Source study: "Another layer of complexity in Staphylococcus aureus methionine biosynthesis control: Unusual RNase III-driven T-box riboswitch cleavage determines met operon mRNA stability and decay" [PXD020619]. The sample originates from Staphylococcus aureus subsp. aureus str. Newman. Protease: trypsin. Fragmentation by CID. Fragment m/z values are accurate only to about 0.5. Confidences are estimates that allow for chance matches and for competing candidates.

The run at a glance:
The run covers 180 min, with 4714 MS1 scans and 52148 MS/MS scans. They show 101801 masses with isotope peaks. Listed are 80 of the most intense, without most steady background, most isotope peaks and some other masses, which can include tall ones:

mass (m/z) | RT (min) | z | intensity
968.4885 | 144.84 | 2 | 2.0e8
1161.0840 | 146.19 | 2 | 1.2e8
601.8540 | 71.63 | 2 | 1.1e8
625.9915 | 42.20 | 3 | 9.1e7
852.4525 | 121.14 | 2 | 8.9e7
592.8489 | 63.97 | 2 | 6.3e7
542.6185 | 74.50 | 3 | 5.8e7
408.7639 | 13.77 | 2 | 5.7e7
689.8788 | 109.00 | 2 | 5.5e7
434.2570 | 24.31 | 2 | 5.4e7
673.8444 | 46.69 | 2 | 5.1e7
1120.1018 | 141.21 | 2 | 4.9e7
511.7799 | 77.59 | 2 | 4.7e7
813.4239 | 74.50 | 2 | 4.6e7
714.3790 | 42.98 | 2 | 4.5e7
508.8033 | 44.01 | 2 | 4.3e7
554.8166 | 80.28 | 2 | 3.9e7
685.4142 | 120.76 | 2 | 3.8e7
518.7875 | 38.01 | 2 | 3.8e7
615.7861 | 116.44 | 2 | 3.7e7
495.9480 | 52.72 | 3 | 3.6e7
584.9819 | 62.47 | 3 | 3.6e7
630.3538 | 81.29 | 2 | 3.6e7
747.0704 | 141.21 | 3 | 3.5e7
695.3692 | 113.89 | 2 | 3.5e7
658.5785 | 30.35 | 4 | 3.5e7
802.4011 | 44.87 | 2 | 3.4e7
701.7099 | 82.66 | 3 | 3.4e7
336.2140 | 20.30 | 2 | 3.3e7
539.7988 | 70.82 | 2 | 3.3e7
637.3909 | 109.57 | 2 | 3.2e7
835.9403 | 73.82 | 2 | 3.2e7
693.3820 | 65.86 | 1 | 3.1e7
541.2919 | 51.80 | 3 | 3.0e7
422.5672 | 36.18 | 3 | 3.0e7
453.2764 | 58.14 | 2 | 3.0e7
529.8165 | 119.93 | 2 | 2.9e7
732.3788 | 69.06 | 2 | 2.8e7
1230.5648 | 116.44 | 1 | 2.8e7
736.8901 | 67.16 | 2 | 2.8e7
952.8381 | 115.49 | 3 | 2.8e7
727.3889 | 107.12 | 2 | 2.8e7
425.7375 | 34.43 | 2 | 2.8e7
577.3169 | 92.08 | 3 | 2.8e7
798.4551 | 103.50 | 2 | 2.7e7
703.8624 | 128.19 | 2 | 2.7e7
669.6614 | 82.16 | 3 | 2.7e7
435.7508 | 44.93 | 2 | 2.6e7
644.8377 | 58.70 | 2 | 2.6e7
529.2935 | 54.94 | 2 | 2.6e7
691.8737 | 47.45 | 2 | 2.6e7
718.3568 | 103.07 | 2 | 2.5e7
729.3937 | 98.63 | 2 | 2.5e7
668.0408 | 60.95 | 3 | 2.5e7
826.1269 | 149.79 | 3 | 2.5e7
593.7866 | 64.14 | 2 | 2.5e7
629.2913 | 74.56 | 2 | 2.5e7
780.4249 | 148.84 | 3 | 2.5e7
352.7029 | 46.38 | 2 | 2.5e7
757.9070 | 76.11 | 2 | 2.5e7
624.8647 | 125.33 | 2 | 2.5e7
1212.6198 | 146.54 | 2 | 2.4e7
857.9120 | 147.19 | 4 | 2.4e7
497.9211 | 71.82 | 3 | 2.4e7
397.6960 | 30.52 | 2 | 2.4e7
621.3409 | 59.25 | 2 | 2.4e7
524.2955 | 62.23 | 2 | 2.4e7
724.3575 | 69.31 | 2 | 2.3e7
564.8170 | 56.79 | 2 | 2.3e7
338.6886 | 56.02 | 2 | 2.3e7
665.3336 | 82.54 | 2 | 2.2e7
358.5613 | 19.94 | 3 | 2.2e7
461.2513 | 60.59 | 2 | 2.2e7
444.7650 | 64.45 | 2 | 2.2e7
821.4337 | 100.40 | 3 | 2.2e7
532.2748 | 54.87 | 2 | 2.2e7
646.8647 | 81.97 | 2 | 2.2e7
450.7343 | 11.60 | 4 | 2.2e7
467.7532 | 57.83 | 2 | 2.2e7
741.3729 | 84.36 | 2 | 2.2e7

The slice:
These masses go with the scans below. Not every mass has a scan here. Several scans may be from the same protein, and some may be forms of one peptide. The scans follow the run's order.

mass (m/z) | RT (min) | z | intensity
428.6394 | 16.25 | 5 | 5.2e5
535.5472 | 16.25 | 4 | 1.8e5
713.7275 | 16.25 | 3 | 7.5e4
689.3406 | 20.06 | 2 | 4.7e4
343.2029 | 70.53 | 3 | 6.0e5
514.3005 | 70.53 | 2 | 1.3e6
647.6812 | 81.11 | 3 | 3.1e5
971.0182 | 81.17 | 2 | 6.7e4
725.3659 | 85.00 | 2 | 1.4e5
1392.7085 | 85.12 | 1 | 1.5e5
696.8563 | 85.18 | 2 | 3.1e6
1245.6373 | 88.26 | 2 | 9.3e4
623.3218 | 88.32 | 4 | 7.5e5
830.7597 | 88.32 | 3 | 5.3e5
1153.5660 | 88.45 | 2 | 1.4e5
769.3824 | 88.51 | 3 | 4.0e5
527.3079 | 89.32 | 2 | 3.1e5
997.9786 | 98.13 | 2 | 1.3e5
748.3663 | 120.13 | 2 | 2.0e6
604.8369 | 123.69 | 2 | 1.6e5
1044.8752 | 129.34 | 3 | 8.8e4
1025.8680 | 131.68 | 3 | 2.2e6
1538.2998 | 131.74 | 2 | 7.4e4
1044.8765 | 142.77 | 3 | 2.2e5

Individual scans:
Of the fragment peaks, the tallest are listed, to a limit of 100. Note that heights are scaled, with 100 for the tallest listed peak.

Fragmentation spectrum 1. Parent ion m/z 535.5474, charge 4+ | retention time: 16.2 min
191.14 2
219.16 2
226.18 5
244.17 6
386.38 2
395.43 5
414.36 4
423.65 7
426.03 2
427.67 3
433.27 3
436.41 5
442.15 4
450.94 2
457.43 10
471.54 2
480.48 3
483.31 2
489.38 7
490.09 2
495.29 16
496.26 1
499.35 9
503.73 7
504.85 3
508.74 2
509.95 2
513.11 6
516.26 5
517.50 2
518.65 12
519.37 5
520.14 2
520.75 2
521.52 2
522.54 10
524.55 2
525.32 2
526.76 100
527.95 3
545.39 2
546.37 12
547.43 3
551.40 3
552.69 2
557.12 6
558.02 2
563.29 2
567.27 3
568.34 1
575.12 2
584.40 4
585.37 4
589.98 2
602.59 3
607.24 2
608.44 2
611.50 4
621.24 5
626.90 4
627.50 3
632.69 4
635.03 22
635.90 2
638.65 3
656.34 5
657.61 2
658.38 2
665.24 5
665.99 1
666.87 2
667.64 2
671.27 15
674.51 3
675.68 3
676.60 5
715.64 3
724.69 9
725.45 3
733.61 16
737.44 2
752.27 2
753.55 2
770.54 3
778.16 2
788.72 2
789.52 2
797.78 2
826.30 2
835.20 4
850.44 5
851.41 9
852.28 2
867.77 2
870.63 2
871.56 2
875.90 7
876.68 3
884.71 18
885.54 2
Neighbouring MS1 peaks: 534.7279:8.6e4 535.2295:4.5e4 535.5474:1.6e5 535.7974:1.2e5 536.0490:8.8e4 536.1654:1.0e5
Assigned peaks: 244.17 y2 | 585.37 y5 | 770.54 y7 | 871.56 y8 | 433.27 b3 | 546.37 b4 | 674.51 b5 | 635.03 b10^2+ | 457.43 b11^3+ | 495.29 b12^3+ | 884.71 b15^2+ | 724.69 y13-H2O^2+ or y13-NH3^2+ | 733.61 y13^2+ or b12-H2O^2+ | 547.43 b4 isotope
Possible peptides: {"RIYIKDENVHTNANVKPK": 0.99}

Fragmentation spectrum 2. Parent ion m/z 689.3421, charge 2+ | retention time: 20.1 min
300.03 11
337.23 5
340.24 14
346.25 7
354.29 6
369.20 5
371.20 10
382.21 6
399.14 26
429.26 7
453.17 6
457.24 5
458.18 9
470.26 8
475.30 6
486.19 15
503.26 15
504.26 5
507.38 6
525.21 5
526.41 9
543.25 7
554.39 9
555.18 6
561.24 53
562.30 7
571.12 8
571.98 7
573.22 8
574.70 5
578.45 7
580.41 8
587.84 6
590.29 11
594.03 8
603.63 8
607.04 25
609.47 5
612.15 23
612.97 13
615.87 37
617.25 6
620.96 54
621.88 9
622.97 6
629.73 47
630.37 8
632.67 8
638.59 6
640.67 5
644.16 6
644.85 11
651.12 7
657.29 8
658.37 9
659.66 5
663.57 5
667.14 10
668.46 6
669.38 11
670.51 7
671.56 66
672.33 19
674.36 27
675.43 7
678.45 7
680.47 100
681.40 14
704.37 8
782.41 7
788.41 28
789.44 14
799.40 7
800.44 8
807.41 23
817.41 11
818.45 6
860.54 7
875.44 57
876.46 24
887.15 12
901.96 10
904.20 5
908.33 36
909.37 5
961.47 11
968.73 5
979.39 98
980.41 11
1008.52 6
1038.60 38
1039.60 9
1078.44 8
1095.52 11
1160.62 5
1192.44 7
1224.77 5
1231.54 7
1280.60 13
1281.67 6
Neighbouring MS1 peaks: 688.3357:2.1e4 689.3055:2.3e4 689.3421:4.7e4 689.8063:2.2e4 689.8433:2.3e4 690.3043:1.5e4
Assigned peaks: 346.25 y3 | 561.24 y5 | 674.36 y6 | 788.41 y7 | 875.44 y8 | 1038.60 y9 | 1280.60 y12 | 340.24 b4 | 503.26 b5 | 590.29 b6 | 704.37 b7 | 817.41 b8 | 1160.62 b11 | 1231.54 b12 | 457.24 y4-NH3 | 543.25 y5-H2O | 486.19 b5-NH3 | 573.22 b6-NH3 | 799.40 b8-H2O | 800.44 b8-NH3 | 475.30 a5 | 680.47 parent-H2O^2+ | 504.26 b5 isotope | 675.43 y6 isotope | 789.44 y7 isotope | 818.45 b8 isotope | 876.46 y8 isotope | 1039.60 y9 isotope | 1281.67 y12 isotope
Possible peptides: {"PGGQYSNLSQQAK": 0.99}

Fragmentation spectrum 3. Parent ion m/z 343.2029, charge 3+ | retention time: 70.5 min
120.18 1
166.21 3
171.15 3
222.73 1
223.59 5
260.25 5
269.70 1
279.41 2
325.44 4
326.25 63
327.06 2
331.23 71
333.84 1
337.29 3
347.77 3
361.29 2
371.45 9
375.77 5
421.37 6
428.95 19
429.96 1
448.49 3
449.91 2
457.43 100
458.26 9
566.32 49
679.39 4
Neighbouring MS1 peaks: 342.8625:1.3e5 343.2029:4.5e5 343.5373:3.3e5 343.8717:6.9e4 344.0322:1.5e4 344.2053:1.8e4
Assigned peaks: 260.25 y2 | 331.23 y3 | 166.21 y3^2+ | 347.77 y6^2+ | 421.37 y7^2+ | 449.91 y8^2+ | 566.32 b5-H2O | 679.39 b6-H2O | 375.77 b7-H2O^2+ | 337.29 parent-H2O^3+
Possible peptides: {"EGFHILAIK": 0.99}

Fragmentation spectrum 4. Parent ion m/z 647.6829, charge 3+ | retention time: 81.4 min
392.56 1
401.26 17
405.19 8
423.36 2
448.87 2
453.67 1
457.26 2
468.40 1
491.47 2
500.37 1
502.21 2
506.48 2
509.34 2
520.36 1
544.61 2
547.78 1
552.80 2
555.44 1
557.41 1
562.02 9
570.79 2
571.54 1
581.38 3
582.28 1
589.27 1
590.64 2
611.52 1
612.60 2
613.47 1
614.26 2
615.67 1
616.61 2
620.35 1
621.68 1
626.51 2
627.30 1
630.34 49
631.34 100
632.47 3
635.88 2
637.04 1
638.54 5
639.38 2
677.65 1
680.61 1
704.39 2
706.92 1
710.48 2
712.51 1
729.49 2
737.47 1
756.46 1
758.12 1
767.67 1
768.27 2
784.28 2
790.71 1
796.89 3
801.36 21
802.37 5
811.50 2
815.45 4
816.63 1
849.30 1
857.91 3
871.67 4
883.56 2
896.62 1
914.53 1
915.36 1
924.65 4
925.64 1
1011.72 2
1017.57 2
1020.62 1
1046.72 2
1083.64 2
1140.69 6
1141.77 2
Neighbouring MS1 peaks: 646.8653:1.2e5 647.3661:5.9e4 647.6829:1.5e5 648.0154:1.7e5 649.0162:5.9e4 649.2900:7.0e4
Assigned peaks: 801.36 y7 | 401.26 y7^2+ | 1017.57 y9 | 509.34 y9^2+ | 857.91 y15^2+ | 581.38 b5 | 811.50 b7 | 924.65 b8 | 1011.72 b9 | 1140.69 b10 | 570.79 b10^2+ | 562.02 b10-H2O^2+ | 582.28 b5 isotope | 802.37 y7 isotope | 925.64 b8 isotope | 1141.77 b10 isotope
Possible peptides: {"LIIKLETISEPDENGNR": 0.99}

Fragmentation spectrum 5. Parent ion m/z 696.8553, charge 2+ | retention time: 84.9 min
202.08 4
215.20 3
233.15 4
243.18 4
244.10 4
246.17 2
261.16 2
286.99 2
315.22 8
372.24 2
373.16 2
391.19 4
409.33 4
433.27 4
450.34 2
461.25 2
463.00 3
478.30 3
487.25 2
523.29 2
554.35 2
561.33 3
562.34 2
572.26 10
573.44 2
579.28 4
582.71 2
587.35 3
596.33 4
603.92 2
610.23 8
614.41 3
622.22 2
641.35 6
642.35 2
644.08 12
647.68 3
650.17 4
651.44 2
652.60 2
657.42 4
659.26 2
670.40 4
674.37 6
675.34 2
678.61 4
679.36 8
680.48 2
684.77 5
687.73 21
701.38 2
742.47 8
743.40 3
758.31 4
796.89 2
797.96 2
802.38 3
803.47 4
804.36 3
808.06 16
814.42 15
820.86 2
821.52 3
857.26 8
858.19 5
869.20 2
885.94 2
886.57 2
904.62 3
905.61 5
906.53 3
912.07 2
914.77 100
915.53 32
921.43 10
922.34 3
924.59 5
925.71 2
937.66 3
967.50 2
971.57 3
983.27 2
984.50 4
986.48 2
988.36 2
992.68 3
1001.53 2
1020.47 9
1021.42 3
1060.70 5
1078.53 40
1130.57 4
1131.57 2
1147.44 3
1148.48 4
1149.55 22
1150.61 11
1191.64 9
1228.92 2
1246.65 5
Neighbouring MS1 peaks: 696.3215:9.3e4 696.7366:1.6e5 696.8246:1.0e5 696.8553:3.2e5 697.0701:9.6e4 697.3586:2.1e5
Assigned peaks: 246.17 y2 | 409.33 y3 | 572.26 y4 | 814.42 y6 | 915.53 y7 | 1078.53 y8 | 1191.64 y9 | 596.33 y9^2+ | 202.08 b2 | 315.22 b3 | 478.30 b4 | 579.28 b5 | 821.52 b7 | 984.50 b8 | 1246.65 b10 | 561.33 b5-H2O | 674.37 b6-H2O | 803.47 b7-H2O | 1130.57 b9-NH3 | 687.73 parent-H2O^2+ | 573.44 y4 isotope | 1131.57 b9-NH3 isotope
Possible peptides: {"SNIYTLEYYVK": 0.99}

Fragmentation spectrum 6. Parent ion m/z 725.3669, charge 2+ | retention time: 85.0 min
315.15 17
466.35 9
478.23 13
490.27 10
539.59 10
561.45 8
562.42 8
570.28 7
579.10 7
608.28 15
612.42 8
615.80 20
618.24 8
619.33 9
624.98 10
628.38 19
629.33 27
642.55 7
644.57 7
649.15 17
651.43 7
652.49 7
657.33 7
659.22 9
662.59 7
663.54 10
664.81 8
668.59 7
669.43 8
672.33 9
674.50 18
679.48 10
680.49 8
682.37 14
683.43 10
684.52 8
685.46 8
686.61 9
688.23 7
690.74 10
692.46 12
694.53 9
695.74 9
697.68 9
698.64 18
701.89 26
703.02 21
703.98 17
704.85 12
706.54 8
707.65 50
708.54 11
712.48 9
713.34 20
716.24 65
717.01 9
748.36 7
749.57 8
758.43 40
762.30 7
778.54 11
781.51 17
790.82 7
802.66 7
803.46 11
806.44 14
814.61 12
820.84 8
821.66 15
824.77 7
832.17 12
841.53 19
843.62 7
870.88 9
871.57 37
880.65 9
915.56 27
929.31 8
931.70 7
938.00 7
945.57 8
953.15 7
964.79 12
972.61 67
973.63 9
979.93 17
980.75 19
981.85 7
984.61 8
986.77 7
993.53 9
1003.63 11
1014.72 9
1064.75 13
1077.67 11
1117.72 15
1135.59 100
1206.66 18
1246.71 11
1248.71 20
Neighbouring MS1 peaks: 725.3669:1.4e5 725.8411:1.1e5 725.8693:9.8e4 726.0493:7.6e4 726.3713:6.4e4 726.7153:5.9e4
Assigned peaks: -
Possible peptides: unknown

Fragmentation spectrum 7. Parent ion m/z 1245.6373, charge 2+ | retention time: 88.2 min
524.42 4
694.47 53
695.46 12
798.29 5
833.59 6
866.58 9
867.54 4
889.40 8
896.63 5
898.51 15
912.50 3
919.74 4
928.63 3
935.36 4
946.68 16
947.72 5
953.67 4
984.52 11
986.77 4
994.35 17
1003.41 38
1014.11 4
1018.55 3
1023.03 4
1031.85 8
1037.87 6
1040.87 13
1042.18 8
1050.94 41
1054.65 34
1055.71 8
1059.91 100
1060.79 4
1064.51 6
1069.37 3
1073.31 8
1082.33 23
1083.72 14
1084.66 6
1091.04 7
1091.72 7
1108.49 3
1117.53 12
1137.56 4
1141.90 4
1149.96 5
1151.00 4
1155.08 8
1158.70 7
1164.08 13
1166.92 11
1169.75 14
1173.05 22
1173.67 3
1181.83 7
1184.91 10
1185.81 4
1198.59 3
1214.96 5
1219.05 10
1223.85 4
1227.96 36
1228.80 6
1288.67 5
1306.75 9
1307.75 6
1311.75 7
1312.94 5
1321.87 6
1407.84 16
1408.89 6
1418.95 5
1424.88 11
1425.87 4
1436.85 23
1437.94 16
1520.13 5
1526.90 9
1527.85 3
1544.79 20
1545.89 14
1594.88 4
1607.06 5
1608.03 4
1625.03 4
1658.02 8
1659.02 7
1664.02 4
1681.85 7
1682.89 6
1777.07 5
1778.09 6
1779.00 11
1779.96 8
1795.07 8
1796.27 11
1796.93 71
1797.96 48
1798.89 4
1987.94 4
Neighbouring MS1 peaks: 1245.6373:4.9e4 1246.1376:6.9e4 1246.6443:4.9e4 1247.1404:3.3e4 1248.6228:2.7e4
Assigned peaks: 524.42 y4 | 694.47 y6 | 866.58 y8 | 953.67 y9 | 1054.65 y10 | 1169.75 y11 | 1306.75 y12 | 1407.84 y13 | 1544.79 y14 | 1658.02 y15 | 1795.07 y16 | 1003.41 y18^2+ | 1059.91 y19^2+ | 1166.92 y21^2+ | 833.59 b8 | 946.68 b9 | 1083.72 b10 | 1321.87 b12 | 1436.85 b13 | 1625.03 b15 | 1681.85 b16 | 1796.93 b17 | 1040.87 b20^2+ | 1288.67 y12-H2O | 1526.90 y14-H2O | 1777.07 y16-H2O | 994.35 y18-H2O^2+ | 1050.94 y19-H2O^2+ | 928.63 b9-H2O | 1418.95 b13-H2O | 1664.02 b16-H2O | 1779.00 b17-H2O | 695.46 y6 isotope | 867.54 y8 isotope | 947.72 b9 isotope | 1084.66 b10 isotope | 1307.75 y12 isotope | 1437.94 b13 isotope | 1545.89 y14 isotope | 1659.02 y15 isotope | 1682.89 b16 isotope | 1778.09 y16-H2O isotope | 1796.27 y16 isotope | 1797.96 b17 isotope
Possible peptides: {"SAVDLPIHLHTHDTSGN(deam)GLLTYK": 0.98}

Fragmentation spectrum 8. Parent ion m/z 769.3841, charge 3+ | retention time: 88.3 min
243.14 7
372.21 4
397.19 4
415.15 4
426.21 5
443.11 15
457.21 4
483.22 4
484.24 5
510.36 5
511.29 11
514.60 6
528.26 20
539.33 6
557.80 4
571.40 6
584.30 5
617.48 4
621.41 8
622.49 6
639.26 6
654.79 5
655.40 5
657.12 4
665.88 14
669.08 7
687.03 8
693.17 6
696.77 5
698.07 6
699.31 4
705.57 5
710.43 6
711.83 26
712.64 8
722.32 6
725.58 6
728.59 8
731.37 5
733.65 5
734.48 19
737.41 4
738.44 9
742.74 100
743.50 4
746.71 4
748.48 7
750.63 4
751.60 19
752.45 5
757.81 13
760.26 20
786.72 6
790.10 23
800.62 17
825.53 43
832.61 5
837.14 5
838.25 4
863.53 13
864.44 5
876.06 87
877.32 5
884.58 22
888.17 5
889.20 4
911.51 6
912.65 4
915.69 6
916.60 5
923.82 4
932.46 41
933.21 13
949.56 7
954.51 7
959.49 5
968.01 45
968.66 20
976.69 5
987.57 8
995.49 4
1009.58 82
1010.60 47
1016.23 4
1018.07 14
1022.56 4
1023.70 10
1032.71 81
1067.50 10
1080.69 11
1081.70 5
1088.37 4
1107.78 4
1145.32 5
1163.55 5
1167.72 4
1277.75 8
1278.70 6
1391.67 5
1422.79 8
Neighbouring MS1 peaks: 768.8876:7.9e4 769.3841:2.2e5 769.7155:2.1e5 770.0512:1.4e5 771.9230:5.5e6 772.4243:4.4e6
Assigned peaks: 734.48 y6 | 863.53 y7 | 976.69 y8 | 1422.79 y12 | 711.83 y12^2+ | 790.10 y13^2+ | 825.53 y14^2+ | 876.06 y15^2+ | 932.46 y16^2+ | 968.01 y17^2+ | 1032.71 y18^2+ | 243.14 b2 | 372.21 b3 | 728.59 b7 | 884.58 b8 | 1167.72 b11 | 665.88 b12^2+ | 1016.23 b18^2+ | 1080.69 b19^2+ | 1023.70 y18-H2O^2+ | 426.21 b4-NH3 | 539.33 b5-NH3 | 710.43 b7-H2O | 443.11 b8^2+ or b4 | 864.44 y7 isotope
Possible peptides: {"(cam)-GQEALTARPGEYLEPVDFEK": 0.65}

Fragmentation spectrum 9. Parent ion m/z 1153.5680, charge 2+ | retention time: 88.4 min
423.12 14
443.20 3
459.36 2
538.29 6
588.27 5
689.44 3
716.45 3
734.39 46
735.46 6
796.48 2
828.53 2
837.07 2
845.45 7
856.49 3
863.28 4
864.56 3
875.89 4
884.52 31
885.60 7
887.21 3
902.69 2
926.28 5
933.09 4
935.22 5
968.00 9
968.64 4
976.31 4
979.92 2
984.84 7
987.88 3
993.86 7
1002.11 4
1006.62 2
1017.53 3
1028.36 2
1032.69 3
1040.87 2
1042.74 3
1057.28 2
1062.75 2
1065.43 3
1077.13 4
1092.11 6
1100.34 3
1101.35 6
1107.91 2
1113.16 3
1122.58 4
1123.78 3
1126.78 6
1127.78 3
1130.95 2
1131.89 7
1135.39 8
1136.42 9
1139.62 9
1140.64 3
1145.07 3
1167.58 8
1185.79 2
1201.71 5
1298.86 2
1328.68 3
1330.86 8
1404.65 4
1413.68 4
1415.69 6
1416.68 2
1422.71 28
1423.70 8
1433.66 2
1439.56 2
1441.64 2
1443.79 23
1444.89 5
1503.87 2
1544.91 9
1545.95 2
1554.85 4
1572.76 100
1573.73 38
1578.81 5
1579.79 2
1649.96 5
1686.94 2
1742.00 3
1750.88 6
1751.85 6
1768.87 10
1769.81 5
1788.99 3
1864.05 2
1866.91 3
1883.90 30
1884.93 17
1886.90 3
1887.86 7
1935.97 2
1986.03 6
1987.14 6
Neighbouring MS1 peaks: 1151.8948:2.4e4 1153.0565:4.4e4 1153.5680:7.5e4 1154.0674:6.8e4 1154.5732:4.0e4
Assigned peaks: 423.12 y3 | 734.39 y6 | 1139.62 y9 | 1422.71 y12 | 1578.81 y13 | 1649.96 y14 | 1864.05 y16 | 968.00 y17^2+ | 443.20 b4 | 884.52 b8 | 1167.58 b11 | 1330.86 b12 | 1443.79 b13 | 1572.76 b14 | 1768.87 b16 | 1883.90 b17 | 716.45 y6-H2O | 845.45 y7-H2O | 1122.58 y9-NH3 | 1404.65 y12-H2O | 1554.85 b14-H2O | 1866.91 b17-NH3 | 856.49 a8 | 735.46 y6 isotope | 885.60 b8 isotope | 1123.78 y9-NH3 isotope | 1140.64 y9 isotope | 1423.70 y12 isotope | 1444.89 b13 isotope | 1573.73 b14 isotope | 1579.79 y13 isotope | 1769.81 b16 isotope | 1884.93 b17 isotope
Possible peptides: {"(cam)-GQEALTARPGEYLEPVDFEK": 0.65}

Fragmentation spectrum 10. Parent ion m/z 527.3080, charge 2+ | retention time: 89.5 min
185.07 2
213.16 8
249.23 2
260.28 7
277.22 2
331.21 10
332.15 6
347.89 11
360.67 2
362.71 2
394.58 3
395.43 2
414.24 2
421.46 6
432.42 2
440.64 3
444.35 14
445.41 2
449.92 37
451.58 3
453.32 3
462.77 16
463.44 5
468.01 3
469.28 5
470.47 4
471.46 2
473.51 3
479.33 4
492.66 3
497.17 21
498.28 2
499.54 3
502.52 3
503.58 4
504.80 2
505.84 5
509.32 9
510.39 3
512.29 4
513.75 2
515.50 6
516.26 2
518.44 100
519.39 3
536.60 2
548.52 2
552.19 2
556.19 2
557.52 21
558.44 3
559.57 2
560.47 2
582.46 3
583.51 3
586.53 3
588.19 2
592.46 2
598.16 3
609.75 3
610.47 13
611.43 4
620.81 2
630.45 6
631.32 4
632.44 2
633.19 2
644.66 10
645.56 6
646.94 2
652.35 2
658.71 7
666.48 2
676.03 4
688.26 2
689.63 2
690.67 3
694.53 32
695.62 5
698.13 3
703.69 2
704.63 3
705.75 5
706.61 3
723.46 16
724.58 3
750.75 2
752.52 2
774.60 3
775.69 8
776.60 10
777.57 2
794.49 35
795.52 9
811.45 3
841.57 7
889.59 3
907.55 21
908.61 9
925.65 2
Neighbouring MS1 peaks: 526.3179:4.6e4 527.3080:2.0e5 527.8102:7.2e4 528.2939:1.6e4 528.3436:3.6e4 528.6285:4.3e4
Compared with scan 3, this peptide measures about 26.01 Da heavier. The peaks in common include scan 3's y2, y3, y6^2+ and y8^2+.
Assigned peaks: 260.28 y2 | 331.21 y3 | 444.35 y4 | 557.52 y5 | 694.53 y6 | 347.89 y6^2+ | 841.57 y7 | 449.92 y8^2+ | 213.16 b2 | 497.17 b4 | 610.47 b5 | 723.46 b6 | 794.49 b7 | 907.55 b8 | 479.33 b4-H2O | 776.60 b7-H2O | 889.59 b8-H2O | 185.07 a2 | 518.44 parent-H2O^2+ | 445.41 y4 isotope | 498.28 b4 isotope | 558.44 y5 isotope | 611.43 b5 isotope | 695.62 y6 isotope | 724.58 b6 isotope | 777.57 b7-H2O isotope | 795.52 b7 isotope | 908.61 b8 isotope
Possible peptides: {"(+26)-EGFHILAIK": 0.85}

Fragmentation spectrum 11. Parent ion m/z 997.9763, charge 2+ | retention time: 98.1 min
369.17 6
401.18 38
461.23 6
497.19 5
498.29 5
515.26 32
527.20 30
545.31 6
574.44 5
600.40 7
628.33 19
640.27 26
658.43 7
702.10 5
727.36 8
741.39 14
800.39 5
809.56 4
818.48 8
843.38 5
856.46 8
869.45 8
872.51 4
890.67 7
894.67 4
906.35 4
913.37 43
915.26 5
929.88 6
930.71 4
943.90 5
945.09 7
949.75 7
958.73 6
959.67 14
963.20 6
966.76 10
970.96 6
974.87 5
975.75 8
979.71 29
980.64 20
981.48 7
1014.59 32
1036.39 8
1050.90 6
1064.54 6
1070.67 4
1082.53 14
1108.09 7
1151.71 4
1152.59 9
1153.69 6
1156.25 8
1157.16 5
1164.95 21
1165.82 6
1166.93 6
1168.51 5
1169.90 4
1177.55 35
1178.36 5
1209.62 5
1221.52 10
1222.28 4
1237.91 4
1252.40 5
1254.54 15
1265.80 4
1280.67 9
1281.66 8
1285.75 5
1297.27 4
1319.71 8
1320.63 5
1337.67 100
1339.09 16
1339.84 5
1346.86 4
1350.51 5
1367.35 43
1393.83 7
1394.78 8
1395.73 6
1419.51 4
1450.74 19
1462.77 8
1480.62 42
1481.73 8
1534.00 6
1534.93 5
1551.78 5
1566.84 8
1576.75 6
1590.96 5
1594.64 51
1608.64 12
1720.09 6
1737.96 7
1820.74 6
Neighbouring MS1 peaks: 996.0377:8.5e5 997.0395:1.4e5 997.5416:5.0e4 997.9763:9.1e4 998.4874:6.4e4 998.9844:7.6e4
Assigned peaks: 401.18 y3 | 515.26 y4 | 628.33 y5 | 741.39 y6 | 856.46 y7 | 913.37 y8 | 1014.59 y9 | 1177.55 y10 | 1337.67 y11 | 1450.74 y12 | 1551.78 y13 | 1608.64 y14 | 869.45 y15^2+ | 545.31 b5 | 658.43 b6 | 818.48 b7 | 1082.53 b9 | 1254.54 b11 | 1367.35 b12 | 1480.62 b13 | 1594.64 b14 | 1820.74 b16 | 497.19 y4-H2O | 1319.71 y11-H2O | 369.17 b3-H2O | 527.20 b5-H2O | 640.27 b6-H2O | 800.39 b7-H2O | 1064.54 b9-H2O | 1462.77 b13-H2O | 1576.75 b14-H2O | 1178.36 y10 isotope | 1481.73 b13 isotope
Possible peptides: {"(cam)-ISEGTIC(cam)YTGDILNPER": 0.75}

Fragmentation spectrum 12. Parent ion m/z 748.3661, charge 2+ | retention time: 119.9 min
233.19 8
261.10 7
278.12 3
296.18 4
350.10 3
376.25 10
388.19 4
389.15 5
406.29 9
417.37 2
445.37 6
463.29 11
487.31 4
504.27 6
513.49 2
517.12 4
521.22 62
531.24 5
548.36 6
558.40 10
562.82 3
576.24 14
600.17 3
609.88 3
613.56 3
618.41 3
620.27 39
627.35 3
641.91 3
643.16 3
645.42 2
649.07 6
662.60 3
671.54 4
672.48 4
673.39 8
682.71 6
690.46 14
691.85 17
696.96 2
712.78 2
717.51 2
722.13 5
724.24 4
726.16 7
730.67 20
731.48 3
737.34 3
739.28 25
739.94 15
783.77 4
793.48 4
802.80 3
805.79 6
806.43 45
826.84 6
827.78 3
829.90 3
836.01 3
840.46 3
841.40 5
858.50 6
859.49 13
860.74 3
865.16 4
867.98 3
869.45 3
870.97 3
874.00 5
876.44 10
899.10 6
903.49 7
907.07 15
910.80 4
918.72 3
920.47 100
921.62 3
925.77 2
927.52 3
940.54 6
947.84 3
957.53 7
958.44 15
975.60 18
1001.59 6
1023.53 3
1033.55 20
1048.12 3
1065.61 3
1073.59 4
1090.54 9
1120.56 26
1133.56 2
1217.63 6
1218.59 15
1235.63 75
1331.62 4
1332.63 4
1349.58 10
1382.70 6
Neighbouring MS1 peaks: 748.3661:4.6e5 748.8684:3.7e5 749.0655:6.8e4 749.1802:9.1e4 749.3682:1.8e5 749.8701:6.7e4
Assigned peaks: 278.12 y2 | 406.29 y3 | 521.22 y4 | 620.27 y5 | 806.43 y6 | 920.47 y7 | 1033.55 y8 | 1120.56 y9 | 1235.63 y10 | 1382.70 y11 | 691.85 y11^2+ | 376.25 b3 | 463.29 b4 | 576.24 b5 | 690.46 b6 | 876.44 b7 | 975.60 b8 | 1090.54 b9 | 1218.59 b10 | 1349.58 b11 | 388.19 y3-H2O | 504.27 y4-NH3 | 903.49 y7-NH3 | 1217.63 y10-H2O | 558.40 b5-H2O | 673.39 b6-NH3 | 858.50 b7-H2O | 859.49 b7-NH3 | 957.53 b8-H2O | 958.44 b8-NH3 | 1073.59 b9-NH3 | 1331.62 b11-H2O | 233.19 a2 | 548.36 a5 | 739.28 parent-H2O^2+ | 921.62 y7 isotope
Possible peptides: {"IFDSLNWVDQMK": 0.99}

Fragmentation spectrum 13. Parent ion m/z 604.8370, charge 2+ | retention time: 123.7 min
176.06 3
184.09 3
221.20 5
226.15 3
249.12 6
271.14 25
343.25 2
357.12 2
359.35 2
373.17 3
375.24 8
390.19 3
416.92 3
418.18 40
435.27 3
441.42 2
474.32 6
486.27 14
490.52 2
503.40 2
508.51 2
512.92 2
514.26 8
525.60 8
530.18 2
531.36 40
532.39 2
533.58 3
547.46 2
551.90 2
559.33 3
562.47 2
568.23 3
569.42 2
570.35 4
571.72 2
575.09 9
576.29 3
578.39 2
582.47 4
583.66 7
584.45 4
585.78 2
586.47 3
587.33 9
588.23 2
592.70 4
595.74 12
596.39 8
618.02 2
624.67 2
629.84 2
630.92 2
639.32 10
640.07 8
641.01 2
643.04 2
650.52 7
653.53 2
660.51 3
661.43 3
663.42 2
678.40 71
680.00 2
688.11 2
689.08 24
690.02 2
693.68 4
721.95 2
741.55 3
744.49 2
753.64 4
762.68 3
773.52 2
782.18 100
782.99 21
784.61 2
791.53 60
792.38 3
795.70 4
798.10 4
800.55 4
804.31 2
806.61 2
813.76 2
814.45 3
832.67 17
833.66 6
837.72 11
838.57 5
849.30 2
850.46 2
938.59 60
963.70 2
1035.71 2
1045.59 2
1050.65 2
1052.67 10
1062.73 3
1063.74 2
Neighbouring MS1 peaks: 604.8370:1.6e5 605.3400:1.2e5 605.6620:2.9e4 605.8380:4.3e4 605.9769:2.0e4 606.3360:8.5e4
Assigned peaks: 359.35 y3 | 474.32 y4 | 678.40 y6 | 791.53 y7 | 938.59 y8 | 1052.67 y9 | 271.14 b2 | 418.18 b3 | 850.46 b7 | 1062.73 b9 | 773.52 y7-H2O | 1045.59 b9-NH3 | 390.19 a3 | 531.36 y5 or b4 | 595.74 parent-H2O^2+ | 792.38 y7 isotope | 1063.74 b9 isotope
Possible peptides: {"(cam)-VNFLFGDIVK": 0.85}

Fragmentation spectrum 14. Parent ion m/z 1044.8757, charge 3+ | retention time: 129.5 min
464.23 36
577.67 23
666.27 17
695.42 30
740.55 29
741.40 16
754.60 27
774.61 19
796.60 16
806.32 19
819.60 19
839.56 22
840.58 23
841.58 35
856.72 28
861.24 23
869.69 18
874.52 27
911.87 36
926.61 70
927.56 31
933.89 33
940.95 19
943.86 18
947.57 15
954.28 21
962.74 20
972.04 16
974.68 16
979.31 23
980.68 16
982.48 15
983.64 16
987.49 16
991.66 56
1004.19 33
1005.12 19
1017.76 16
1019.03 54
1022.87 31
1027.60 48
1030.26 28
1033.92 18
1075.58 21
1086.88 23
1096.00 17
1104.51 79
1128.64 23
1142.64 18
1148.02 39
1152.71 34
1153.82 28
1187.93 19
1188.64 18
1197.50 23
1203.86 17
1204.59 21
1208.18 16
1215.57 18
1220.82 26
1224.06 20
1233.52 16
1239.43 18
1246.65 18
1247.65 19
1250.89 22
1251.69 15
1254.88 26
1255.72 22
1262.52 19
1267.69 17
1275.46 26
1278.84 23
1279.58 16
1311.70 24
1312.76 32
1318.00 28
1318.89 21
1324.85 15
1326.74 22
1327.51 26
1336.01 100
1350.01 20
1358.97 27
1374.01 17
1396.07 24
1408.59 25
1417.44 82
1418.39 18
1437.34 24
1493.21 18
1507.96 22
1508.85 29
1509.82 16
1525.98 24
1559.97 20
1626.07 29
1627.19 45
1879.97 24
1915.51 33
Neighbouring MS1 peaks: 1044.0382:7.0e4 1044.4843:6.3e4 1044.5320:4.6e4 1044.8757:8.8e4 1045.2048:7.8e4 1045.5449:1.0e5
Assigned peaks: -
Possible peptides: unidentified

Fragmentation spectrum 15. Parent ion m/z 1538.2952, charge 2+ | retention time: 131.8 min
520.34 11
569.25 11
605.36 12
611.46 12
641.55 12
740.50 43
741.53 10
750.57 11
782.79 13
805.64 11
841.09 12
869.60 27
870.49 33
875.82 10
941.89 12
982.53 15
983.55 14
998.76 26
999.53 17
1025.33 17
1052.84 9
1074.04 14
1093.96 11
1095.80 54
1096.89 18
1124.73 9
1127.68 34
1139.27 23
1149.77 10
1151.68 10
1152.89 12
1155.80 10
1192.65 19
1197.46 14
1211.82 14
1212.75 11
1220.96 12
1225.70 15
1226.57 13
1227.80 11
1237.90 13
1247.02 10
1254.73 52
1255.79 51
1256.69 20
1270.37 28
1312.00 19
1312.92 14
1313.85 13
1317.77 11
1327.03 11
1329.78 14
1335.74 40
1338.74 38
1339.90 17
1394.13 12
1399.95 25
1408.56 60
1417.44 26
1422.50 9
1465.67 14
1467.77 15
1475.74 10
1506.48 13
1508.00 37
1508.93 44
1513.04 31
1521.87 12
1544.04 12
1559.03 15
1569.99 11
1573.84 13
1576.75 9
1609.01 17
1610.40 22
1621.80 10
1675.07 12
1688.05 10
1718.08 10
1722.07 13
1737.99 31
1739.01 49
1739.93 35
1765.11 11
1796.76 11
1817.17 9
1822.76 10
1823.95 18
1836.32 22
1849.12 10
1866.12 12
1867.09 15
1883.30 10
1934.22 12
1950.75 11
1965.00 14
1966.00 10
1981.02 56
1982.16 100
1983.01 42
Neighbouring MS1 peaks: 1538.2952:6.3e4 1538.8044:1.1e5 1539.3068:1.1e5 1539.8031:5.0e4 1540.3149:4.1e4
Assigned peaks: 520.34 y4 | 1095.80 y9 | 1338.74 y11 | 1467.77 y12 | 1765.11 y15 | 611.46 b5 | 740.50 b6 | 998.76 b8 | 1254.73 b10 | 1508.00 b13 | 1609.01 b14 | 1737.99 b15 | 1866.12 b16 | 1981.02 b17 | 869.60 y7 or b7 | 741.53 b6 isotope | 1096.89 y9 isotope | 1255.79 b10 isotope | 1339.90 y11 isotope | 1867.09 b16 isotope
Possible peptides: {"VRELLEEEQQGPVTEQDIISYVLYPK": 0.99}

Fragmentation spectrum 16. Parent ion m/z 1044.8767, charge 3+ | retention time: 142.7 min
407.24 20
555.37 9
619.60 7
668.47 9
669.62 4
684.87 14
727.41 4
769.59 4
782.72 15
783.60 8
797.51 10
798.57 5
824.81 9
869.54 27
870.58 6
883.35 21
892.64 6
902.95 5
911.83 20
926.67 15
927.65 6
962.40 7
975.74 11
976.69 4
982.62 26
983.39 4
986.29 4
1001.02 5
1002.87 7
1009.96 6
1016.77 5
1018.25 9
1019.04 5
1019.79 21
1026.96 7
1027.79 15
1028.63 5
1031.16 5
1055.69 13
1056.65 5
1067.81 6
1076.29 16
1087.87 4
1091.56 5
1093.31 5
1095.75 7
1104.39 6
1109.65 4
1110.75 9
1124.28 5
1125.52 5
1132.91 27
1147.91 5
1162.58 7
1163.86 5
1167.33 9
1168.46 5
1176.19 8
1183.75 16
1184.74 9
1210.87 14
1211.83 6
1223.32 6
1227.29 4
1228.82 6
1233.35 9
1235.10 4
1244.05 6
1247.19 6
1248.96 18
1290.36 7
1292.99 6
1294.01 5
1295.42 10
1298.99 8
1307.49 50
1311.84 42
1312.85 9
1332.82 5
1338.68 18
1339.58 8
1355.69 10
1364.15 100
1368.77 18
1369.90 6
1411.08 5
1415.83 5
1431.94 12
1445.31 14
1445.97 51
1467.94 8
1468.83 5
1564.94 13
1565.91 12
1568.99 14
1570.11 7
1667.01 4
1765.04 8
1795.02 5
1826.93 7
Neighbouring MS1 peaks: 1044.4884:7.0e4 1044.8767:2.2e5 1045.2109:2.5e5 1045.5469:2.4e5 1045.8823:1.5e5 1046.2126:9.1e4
Assigned peaks: 407.24 y3 | 619.60 y5 | 782.72 y6 | 869.54 y7 | 982.62 y8 | 1095.75 y9 | 1210.87 y10 | 1467.94 y12 | 1568.99 y13 | 1765.04 y15 | 883.35 y15^2+ | 911.83 y16^2+ | 975.74 y17^2+ | 1104.39 y19^2+ | 1233.35 y21^2+ | 1411.08 y24^2+ | 555.37 b4 | 668.47 b5 | 797.51 b6 | 926.67 b7 | 1055.69 b8 | 1183.75 b9 | 1311.84 b10 | 1368.77 b11 | 684.87 b11^2+ | 1564.94 b13 | 1795.02 b15 | 1019.79 b17^2+ | 1076.29 b18^2+ | 1132.91 b19^2+ | 1176.19 b20^2+ | 1307.49 b22^2+ | 1364.15 b23^2+ | 1445.31 b24^2+ | 1167.33 b20-H2O^2+ | 1248.96 b21-H2O^2+ | 769.59 a6 | 669.62 b5 isotope | 783.60 y6 isotope | 798.57 b6 isotope | 870.58 y7 isotope | 927.65 b7 isotope | 1056.65 b8 isotope | 1184.74 b9 isotope | 1211.83 y10 isotope | 1312.85 b10 isotope | 1369.90 b11 isotope | 1468.83 y12 isotope | 1565.91 b13 isotope | 1570.11 y13 isotope
Possible peptides: {"(cam)-VRELLEEEQQGPVTEQDIISYVLYPK": 0.45, "VRE(cam)LLEEEQQGPVTEQDIISYVLYPK": 0.15}
Too few site-determining ions to place the modification firmly.

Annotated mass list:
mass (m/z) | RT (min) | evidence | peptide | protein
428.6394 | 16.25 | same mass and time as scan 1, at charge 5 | RIYIKDENVHTNANVKPK | pycA
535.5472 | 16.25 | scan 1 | RIYIKDENVHTNANVKPK | pycA
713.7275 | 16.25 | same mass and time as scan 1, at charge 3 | RIYIKDENVHTNANVKPK | pycA
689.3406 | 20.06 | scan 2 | PGGQYSNLSQQAK | pycA
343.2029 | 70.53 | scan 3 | EGFHILAIK | pycA
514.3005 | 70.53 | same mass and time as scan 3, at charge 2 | EGFHILAIK | pycA
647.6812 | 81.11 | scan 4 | LIIKLETISEPDENGNR | pycA
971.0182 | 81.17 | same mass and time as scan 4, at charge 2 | LIIKLETISEPDENGNR | pycA
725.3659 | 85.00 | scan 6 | not assigned | -
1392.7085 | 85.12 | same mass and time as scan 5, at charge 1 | SNIYTLEYYVK | pycA
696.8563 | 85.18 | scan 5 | SNIYTLEYYVK | pycA
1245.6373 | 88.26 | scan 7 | SAVDLPIHLHTHDTSGN(deam)GLLTYK | pycA
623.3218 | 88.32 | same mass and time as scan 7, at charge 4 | SAVDLPIHLHTHDTSGN(deam)GLLTYK | pycA
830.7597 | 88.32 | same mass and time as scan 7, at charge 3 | SAVDLPIHLHTHDTSGN(deam)GLLTYK | pycA
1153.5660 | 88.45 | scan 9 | (cam)-GQEALTARPGEYLEPVDFEK (uncertain) | pycA, if the peptide is right
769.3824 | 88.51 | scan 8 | (cam)-GQEALTARPGEYLEPVDFEK (uncertain) | pycA, if the peptide is right
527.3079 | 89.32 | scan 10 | (+26)-EGFHILAIK | pycA
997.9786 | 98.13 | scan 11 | (cam)-ISEGTIC(cam)YTGDILNPER (uncertain) | pycA, if the peptide is right
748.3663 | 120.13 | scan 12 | IFDSLNWVDQMK | pycA
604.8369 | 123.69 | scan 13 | (cam)-VNFLFGDIVK | pycA
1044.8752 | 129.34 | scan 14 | not assigned | -
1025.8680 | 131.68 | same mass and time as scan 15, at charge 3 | VRELLEEEQQGPVTEQDIISYVLYPK | pycA
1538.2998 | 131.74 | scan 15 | VRELLEEEQQGPVTEQDIISYVLYPK | pycA
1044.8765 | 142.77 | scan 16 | (cam)-VRELLEEEQQGPVTEQDIISYVLYPK (only a guess) | pycA, if the peptide is right

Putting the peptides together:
- Scans 1, 2, 3, 4, 5, 7, 10, 12, 13 and 15: 9 peptides of Pyruvate carboxylase (pycA, A0A0H3JRU9). These scans cover residues 646-657, 686-696, 704-712, 732-754, 835-847, 865-874, 958-983, 1026-1042 and 1054-1071 of its 1150 residues. Scans 8, 9, 11 and 16 may belong here too.